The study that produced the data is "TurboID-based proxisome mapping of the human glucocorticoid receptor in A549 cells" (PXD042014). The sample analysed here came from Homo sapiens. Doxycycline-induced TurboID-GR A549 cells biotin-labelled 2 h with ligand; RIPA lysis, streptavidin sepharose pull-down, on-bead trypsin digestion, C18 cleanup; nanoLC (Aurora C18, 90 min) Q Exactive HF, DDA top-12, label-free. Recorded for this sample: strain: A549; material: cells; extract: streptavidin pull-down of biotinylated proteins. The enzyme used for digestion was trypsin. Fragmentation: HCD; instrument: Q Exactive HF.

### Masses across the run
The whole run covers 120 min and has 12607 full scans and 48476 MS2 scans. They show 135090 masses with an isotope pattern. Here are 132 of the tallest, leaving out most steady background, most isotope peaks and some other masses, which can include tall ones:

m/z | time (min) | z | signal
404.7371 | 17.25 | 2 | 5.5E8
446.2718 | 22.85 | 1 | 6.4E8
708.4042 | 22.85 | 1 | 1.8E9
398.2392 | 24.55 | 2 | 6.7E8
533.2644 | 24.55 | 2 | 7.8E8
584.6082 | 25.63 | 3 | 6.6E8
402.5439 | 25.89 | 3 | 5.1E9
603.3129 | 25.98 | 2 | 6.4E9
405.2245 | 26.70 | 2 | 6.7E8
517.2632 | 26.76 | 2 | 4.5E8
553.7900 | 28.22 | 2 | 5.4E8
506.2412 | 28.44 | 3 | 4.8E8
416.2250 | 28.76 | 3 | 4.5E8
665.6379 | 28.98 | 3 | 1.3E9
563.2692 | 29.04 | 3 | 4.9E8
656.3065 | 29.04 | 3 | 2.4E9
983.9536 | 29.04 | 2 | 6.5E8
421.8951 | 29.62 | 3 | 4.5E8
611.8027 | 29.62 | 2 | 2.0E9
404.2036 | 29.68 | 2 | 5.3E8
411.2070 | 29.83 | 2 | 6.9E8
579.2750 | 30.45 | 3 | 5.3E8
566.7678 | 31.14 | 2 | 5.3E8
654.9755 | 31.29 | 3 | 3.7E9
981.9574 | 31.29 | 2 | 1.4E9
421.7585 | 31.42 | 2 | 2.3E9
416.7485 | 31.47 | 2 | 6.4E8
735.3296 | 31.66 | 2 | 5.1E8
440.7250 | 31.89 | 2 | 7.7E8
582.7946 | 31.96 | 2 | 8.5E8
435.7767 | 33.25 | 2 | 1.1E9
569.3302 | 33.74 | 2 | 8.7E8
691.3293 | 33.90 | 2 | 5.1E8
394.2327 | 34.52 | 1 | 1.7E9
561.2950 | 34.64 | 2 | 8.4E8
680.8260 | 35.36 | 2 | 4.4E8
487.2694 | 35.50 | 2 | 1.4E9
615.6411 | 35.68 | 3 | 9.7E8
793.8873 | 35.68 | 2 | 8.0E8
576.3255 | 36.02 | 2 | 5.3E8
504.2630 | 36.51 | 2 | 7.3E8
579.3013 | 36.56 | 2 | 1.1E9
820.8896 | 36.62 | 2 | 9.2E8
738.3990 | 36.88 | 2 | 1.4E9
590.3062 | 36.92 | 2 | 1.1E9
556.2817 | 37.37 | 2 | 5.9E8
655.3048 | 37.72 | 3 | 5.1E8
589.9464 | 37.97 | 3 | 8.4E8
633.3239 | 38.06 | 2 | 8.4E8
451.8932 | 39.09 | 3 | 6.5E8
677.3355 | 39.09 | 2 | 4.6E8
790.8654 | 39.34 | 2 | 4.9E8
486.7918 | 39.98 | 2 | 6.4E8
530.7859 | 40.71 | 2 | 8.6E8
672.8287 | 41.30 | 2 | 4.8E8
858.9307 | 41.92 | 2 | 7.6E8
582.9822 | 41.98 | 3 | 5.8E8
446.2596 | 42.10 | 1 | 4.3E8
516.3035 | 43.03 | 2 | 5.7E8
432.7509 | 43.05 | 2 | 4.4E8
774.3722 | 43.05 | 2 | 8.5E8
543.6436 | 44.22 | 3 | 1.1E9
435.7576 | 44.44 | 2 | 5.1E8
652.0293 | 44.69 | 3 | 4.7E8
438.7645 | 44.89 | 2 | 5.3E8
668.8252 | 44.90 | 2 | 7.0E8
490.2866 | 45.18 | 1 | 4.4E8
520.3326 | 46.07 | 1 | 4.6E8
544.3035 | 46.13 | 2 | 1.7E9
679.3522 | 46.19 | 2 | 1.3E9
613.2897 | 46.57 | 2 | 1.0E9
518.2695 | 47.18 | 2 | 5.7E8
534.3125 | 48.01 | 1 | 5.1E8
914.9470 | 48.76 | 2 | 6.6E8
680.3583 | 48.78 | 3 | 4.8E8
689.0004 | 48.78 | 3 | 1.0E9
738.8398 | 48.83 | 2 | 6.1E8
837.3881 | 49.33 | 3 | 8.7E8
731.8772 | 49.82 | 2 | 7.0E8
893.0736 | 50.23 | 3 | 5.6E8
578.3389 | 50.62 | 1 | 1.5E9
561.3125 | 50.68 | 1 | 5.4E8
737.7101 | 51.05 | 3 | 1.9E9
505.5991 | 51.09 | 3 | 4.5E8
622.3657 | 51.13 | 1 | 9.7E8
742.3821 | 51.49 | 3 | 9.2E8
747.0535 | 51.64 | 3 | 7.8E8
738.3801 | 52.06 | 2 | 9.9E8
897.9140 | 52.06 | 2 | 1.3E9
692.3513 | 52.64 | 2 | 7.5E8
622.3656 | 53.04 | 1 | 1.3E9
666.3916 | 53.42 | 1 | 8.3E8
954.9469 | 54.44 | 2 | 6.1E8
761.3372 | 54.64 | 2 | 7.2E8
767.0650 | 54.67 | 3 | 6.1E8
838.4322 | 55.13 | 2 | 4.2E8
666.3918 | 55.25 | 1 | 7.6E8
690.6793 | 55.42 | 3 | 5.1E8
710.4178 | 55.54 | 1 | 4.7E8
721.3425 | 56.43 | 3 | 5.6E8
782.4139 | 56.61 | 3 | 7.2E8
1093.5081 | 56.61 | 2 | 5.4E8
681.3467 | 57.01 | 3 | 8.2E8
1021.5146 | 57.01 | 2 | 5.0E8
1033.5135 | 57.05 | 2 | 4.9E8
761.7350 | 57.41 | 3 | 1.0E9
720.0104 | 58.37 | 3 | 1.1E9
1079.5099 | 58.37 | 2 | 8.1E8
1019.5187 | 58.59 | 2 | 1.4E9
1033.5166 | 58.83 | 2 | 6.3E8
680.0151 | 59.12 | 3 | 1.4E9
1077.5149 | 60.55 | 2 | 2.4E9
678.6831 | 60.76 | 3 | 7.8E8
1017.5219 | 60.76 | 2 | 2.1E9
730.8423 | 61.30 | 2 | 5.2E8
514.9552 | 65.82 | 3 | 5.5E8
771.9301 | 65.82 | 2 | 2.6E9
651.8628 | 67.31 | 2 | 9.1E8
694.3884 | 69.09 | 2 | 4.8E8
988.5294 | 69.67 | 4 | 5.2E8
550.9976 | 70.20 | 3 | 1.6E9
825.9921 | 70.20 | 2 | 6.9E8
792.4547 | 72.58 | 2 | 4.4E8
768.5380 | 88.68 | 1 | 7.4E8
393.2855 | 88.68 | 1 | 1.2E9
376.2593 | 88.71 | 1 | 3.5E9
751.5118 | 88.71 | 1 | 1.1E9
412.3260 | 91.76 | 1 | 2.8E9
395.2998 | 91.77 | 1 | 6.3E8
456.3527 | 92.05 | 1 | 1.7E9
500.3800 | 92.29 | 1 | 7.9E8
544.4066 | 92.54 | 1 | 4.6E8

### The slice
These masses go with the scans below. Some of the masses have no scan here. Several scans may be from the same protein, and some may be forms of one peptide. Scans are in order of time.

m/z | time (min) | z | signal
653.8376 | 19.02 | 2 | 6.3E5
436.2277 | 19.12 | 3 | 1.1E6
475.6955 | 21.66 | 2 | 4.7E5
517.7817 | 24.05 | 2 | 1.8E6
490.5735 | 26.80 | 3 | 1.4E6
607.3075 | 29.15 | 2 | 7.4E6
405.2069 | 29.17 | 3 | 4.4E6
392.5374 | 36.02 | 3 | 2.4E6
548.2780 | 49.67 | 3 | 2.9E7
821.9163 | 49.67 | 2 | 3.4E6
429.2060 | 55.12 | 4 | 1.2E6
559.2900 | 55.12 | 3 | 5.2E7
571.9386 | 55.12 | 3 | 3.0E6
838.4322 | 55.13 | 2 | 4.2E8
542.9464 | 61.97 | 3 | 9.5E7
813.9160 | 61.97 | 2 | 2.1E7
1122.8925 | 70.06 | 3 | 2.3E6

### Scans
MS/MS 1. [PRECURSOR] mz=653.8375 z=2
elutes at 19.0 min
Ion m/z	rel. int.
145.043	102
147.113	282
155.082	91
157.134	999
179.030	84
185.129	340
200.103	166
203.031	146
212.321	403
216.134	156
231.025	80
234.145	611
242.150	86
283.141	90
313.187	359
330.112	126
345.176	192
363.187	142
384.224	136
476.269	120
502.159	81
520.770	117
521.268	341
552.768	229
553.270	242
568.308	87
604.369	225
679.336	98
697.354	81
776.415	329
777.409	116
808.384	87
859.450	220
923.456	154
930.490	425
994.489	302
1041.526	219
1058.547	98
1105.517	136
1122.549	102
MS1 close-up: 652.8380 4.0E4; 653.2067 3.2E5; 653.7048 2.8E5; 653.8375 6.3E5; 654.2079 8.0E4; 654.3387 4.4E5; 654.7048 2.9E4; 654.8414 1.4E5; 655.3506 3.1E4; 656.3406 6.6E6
First choice: AIQAM[+15.9949]GDKIESK
Certainty: 99%
Lower-ranked matches: -
Source protein: Propionyl-CoA carboxylase alpha chain, mitochondrial (PCCA, P05165)
What each peak is: 147.113: y1 | 157.134: a2 | 185.129: b2 | 200.103: internal-QA | 216.134: y2-H2O | 234.145: y2 | 242.150: internal-IQ | 313.187: b3 | 345.176: y3-H2O | 363.187: y3 | 384.224: b4 | 476.269: y4 | 552.768: y10-H2O²⁺ | 553.270: y10-NH3²⁺ | 604.369: y5 | 776.415: y7 | 859.450: y8-CH4SO | 923.456: y8 | 930.490: y9-CH4SO | 994.489: y9 | 1058.547: y10-CH4SO | 1105.517: y10-NH3 | 1122.549: y10

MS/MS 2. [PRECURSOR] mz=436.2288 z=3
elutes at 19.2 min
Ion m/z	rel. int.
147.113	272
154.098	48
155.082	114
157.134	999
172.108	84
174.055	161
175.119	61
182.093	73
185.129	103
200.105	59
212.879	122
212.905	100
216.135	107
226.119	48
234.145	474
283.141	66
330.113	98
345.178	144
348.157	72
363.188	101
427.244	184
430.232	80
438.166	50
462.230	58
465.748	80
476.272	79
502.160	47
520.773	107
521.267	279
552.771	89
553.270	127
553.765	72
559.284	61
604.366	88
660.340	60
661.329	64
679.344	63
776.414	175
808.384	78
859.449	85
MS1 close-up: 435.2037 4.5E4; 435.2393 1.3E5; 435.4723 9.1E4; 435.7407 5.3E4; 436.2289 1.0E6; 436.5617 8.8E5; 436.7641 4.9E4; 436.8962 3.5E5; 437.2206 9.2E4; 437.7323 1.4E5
The same neutral mass as scan 1, at another charge and at about the same time. Recurring here: scan 1's b2, y1, y2, y3, y4, y5 and y7.
First choice: AIQAM[+15.9949]GDKIESK
Certainty: 99%
Lower-ranked matches: -
Source protein: Propionyl-CoA carboxylase alpha chain, mitochondrial (PCCA, P05165)
What each peak is: 147.113: y1 | 157.134: a2 | 172.108: internal-QA-CO | 185.129: b2 | 200.105: internal-QA | 216.135: y2-H2O | 234.145: y2 | 345.178: y3-H2O | 363.188: y3 | 430.232: y8-CH4SO²⁺ | 462.230: y8²⁺ | 476.272: y4 | 552.771: y10-H2O²⁺ | 604.366: y5 | 776.414: y7 | 859.449: y8-CH4SO

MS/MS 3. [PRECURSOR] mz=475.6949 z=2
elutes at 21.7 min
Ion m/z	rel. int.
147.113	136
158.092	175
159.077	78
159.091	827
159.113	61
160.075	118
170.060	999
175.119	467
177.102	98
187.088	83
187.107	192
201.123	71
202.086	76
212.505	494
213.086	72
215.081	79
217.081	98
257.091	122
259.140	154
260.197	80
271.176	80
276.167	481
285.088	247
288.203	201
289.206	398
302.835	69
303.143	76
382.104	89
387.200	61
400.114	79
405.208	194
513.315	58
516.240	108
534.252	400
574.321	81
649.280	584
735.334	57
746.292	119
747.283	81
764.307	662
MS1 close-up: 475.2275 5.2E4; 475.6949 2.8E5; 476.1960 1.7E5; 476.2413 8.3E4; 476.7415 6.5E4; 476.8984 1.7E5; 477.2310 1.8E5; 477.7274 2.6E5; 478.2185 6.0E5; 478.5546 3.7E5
First choice: WDDEETR
Certainty: 99%
Lower-ranked matches: -
Source protein: Propionyl-CoA carboxylase alpha chain, mitochondrial (PCCA, P05165)
What each peak is: 158.092: y1-NH3 | 159.091: imm W | 175.119: y1 | 259.140: y2-NH3 | 276.167: y2 | 387.200: y3-H2O | 405.208: y3 | 516.240: y4-H2O | 534.252: y4 | 649.280: y5 | 746.292: y6-H2O | 747.283: y6-NH3 | 764.307: y6

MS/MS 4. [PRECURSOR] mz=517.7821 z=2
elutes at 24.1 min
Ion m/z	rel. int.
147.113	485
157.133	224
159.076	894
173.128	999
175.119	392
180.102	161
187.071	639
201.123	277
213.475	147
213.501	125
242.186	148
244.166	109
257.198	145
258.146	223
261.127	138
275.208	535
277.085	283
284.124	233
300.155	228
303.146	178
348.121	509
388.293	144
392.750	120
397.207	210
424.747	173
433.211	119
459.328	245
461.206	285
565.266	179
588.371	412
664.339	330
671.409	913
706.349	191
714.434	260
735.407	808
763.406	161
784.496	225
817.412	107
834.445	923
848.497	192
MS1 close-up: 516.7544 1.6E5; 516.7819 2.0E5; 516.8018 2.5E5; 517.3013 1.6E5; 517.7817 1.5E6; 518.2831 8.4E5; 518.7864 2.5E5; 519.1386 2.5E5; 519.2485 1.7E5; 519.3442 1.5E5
First choice: DAIM[+15.9949]EAIKK
Certainty: 99%
Lower-ranked matches: -
Source protein: Propionyl-CoA carboxylase alpha chain, mitochondrial (PCCA, P05165)
What each peak is: 147.113: y1 | 159.076: a2 | 187.071: b2 | 257.198: y2-H2O | 275.208: y2 | 300.155: b3 | 348.121: internal-M[+15.9949]EA | 388.293: y3 | 392.750: y7-CH4SO²⁺ | 424.747: y7²⁺ | 459.328: y4 | 461.206: internal-AIM[+15.9949]E | 588.371: y5 | 671.409: y6-CH4SO | 735.407: y6 | 784.496: y7-CH4SO | 848.497: y7

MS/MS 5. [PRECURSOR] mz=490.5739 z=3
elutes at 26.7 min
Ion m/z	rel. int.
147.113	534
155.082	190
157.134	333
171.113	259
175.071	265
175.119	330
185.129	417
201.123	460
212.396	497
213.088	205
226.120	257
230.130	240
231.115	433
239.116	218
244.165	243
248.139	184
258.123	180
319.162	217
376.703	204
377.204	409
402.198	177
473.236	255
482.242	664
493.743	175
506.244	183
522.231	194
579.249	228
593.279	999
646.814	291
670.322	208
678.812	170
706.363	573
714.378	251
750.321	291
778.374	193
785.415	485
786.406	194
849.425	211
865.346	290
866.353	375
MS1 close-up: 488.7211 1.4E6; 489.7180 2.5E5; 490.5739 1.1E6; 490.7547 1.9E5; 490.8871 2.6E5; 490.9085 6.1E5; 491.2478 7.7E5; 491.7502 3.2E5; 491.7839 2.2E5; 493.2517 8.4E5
First choice: IGPDTHAIQAM[+15.9949]GDK
Certainty: 85%
Lower-ranked matches: something else - 15%
Source protein: Propionyl-CoA carboxylase alpha chain, mitochondrial (PCCA, P05165)
What each peak is: 147.113: y1 | 171.113: b2 | 319.162: y3 | 402.198: y4-CH4SO | 473.236: y5-CH4SO | 493.743: y9²⁺ | 646.814: y13-CH4SO²⁺ | 678.812: y13²⁺ | 714.378: y7-CH4SO | 778.374: y7 | 785.415: y8-CH4SO | 849.425: y8

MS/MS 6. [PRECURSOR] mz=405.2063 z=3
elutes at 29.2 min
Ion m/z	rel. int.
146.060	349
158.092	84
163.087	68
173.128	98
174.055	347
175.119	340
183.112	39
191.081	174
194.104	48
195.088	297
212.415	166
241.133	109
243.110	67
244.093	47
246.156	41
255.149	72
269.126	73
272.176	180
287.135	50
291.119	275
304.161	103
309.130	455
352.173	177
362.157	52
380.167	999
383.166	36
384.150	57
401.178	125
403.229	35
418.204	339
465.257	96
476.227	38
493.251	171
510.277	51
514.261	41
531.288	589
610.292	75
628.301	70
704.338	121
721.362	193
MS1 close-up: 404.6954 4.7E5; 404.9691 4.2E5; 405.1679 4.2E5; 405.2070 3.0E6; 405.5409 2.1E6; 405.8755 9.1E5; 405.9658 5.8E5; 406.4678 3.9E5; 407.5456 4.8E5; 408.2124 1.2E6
First choice: HGNALW[+3.9949]LNER
Certainty: 90%
Lower-ranked matches: -
Source protein: Propionyl-CoA carboxylase alpha chain, mitochondrial (PCCA, P05165)
What each peak is: 158.092: y1-NH3 | 175.119: y1 | 195.088: b2 | 243.110: internal-GNA | 244.093: internal-NE | 287.135: y2-NH3 | 291.119: b3-H2O | 304.161: y2 | 309.130: b3 | 352.173: a4 | 362.157: b4-H2O | 380.167: b4 | 401.178: y3-NH3 | 418.204: y3 | 465.257: a5 | 476.227: b5-NH3 | 493.251: b5 | 514.261: y4-NH3 | 531.288: y4 | 704.338: y5-NH3 | 721.362: y5

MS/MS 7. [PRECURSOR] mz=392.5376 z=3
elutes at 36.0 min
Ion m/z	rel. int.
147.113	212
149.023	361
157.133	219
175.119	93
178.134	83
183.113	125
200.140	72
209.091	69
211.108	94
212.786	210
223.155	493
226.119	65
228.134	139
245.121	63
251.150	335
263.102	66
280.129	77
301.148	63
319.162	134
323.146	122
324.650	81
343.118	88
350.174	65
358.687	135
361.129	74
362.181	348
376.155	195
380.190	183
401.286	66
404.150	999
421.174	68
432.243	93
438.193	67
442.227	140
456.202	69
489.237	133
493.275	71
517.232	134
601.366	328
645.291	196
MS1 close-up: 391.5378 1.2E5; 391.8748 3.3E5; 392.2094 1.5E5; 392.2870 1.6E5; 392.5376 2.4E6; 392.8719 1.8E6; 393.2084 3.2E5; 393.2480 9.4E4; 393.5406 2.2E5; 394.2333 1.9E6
First choice: HIEIQVLGDK and an aluminium ion in place of three protons (+23.958 Da), position not fixed by the fragments
Certainty: 90%
Lower-ranked matches: -
Source protein: Propionyl-CoA carboxylase alpha chain, mitochondrial (PCCA, P05165)
What each peak is: 147.113: y1 | 200.140: internal-QV-CO | 223.155: a2 | 228.134: internal-QV | 251.150: b2 | 301.148: y3-H2O | 319.162: y3 | 323.146: b5²⁺ | 376.155: a3 | 404.150: b3 | 432.243: y4 | 489.237: a4 | 517.232: b4 | 645.291: b5

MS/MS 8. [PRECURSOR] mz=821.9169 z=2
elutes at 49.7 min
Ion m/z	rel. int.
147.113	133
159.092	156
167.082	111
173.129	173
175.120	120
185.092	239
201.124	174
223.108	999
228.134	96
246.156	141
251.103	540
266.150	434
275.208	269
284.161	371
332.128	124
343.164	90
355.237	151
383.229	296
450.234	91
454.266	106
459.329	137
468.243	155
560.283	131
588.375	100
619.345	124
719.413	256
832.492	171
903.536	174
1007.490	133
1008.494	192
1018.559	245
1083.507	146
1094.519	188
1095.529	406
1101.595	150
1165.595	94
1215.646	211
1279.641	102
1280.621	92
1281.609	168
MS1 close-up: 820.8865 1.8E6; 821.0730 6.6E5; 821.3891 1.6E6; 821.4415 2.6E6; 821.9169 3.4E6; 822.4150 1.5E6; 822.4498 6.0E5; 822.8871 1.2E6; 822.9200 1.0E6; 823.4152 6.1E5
Compared with scan 4, this peptide measures about 608.27 Da heavier. Shared peaks include scan 4's y1, y2, y4 and y5.
First choice: SYLNM[+15.9949]DAIMEAIKK
Certainty: 99%
Lower-ranked matches: -
Source protein: Propionyl-CoA carboxylase alpha chain, mitochondrial (PCCA, P05165)
What each peak is: 147.113: y1 | 223.108: a2 | 251.103: b2 | 275.208: y2 | 332.128: internal-MEA | 459.329: y4 | 588.375: y5 | 719.413: y6 | 832.492: y7 | 903.536: y8 | 1018.559: y9 | 1101.595: y10-CH4SO | 1165.595: y10 | 1215.646: y11-CH4SO | 1279.641: y11

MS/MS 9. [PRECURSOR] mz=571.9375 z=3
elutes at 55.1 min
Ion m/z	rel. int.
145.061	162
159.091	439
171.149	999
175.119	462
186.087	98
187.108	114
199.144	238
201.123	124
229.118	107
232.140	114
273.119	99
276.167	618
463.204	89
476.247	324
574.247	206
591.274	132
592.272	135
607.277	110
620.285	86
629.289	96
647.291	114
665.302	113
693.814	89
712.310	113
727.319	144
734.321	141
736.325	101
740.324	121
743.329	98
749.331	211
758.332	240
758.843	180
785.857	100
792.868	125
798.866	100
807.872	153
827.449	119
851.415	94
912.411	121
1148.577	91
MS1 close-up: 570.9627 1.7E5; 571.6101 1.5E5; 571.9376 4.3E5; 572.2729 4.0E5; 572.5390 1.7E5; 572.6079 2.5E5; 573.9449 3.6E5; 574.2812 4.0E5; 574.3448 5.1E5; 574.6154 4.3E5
First choice: VVEEAPSIFLDAETR plus a calcium ion in place of two protons (+37.947 Da), site not determined
Certainty: 90%
Lower-ranked matches: -
Source protein: Propionyl-CoA carboxylase alpha chain, mitochondrial (PCCA, P05165)
What each peak is: 171.149: a2 | 175.119: y1 | 199.144: b2 | 201.123: internal-SI | 229.118: internal-VE | 276.167: y2 | 476.247: y4 | 574.247: y5-NH3 | 591.274: y5 | 693.814: y12²⁺ | 749.331: y13-H2O²⁺ | 758.332: y13²⁺ | 798.866: y14-H2O²⁺ | 807.872: y14²⁺

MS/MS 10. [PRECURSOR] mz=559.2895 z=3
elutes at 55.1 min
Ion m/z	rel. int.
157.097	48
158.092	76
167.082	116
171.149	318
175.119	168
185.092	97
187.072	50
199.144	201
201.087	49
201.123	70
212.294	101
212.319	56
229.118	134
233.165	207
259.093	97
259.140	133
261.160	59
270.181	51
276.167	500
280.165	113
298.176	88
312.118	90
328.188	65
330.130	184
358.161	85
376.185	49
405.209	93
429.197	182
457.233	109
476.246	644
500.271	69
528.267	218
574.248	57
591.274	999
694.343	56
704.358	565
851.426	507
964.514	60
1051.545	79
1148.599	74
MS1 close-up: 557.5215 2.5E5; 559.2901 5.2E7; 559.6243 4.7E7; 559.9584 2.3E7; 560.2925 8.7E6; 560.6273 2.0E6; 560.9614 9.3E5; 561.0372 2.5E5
Compared with scan 9, this peptide measures about 37.94 Da lighter. Recurring here: that scan's b2, y1, y2, y4 and y5.
First choice: VVEEAPSIFLDAETR
Certainty: 99%
Lower-ranked matches: -
Source protein: Propionyl-CoA carboxylase alpha chain, mitochondrial (PCCA, P05165)
What each peak is: 157.097: internal-PS-CO | 158.092: y1-NH3 | 167.082: internal-PS-H2O | 171.149: a2 | 175.119: y1 | 185.092: internal-PS | 187.072: internal-DA | 199.144: b2 | 201.087: internal-EA | 201.123: internal-SI | 229.118: internal-VE | 233.165: internal-IF-CO | 259.093: internal-EE | 259.140: y2-NH3 | 261.160: internal-IF | 276.167: y2 | 280.165: internal-PSI-H2O | 298.176: internal-PSI | 312.118: internal-EEA-H2O | 328.188: b3 | 330.130: internal-EEA | 358.161: internal-VEE | 376.185: internal-FLD | 405.209: y3 | 429.197: internal-VEEA | 457.233: b4 | 476.246: y4 | 500.271: a5 | 528.267: b5 | 574.248: y5-NH3 | 591.274: y5 | 694.343: b7-H2O | 704.358: y6 | 851.426: y7 | 964.514: y8 | 1051.545: y9 | 1148.599: y10

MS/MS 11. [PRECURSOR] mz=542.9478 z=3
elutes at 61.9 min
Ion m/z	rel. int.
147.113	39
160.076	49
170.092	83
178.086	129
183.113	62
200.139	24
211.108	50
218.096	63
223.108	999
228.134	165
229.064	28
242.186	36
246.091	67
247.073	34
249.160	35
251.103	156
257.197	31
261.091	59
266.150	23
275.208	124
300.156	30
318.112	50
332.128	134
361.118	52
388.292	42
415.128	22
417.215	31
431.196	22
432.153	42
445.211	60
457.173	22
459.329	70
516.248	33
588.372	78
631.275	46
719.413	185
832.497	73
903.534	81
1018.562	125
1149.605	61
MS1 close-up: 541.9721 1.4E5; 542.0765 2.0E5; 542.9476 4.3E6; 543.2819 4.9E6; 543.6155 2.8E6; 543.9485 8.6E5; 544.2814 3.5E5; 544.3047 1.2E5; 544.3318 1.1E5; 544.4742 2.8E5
Relative to scan 8, this peptide measures about 16.00 Da lighter. The peaks in common include that scan's y1, y2, y4, y5, y6, y7, y8 and y9. Shifted by that mass: scan 8's y10 to 1149.605.
First choice: SYLNMDAIMEAIKK
Certainty: 99%
Lower-ranked matches: -
Source protein: Propionyl-CoA carboxylase alpha chain, mitochondrial (PCCA, P05165)
What each peak is: 147.113: y1 | 200.139: internal-LN-CO | 218.096: internal-NM-CO | 223.108: a2 | 228.134: internal-LN | 242.186: internal-IK | 246.091: internal-NM | 247.073: internal-MD | 251.103: b2 | 257.197: y2-H2O | 261.091: internal-ME | 275.208: y2 | 300.156: internal-DAI | 318.112: internal-MDA | 332.128: internal-MEA | 361.118: internal-NMD | 388.292: y3 | 431.196: internal-MDAI | 432.153: internal-NMDA | 445.211: internal-AIME | 459.329: y4 | 588.372: y5 | 719.413: y6 | 832.497: y7 | 903.534: y8 | 1018.562: y9 | 1149.605: y10

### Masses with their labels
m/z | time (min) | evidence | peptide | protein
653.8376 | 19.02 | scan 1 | AIQAM[+15.9949]GDKIESK | PCCA
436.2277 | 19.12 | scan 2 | AIQAM[+15.9949]GDKIESK | PCCA
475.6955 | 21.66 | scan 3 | WDDEETR | PCCA
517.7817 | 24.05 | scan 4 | DAIM[+15.9949]EAIKK | PCCA
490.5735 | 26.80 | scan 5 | IGPDTHAIQAM[+15.9949]GDK | PCCA
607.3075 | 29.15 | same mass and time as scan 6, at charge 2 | HGNALW[+3.9949]LNER | PCCA
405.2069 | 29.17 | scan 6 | HGNALW[+3.9949]LNER | PCCA
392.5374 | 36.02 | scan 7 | HIEIQVLGDK with an aluminium ion in place of three protons (+23.958 Da) (unlocalised) | PCCA
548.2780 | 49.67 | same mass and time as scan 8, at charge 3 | SYLNM[+15.9949]DAIMEAIKK | PCCA
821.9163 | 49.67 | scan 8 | SYLNM[+15.9949]DAIMEAIKK | PCCA
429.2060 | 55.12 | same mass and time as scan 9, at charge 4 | VVEEAPSIFLDAETR, carrying a calcium ion in place of two protons (+37.947 Da) at an undetermined site | PCCA
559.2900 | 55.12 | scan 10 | VVEEAPSIFLDAETR | PCCA
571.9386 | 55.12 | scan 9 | VVEEAPSIFLDAETR with a calcium ion in place of two protons (+37.947 Da) (unlocalised) | PCCA
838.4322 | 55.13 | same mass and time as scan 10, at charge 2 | VVEEAPSIFLDAETR | PCCA
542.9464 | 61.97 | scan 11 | SYLNMDAIMEAIKK | PCCA
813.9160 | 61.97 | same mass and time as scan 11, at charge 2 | SYLNMDAIMEAIKK | PCCA
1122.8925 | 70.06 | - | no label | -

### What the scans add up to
- Scans 1, 2, 3, 4, 5, 6, 7, 8, 9, 10 and 11: 8 peptides of Propionyl-CoA carboxylase alpha chain, mitochondrial (PCCA, P05165). These scans cover residues 120-133, 164-181, 233-239, 269-288 and 299-313 of its 728 residues.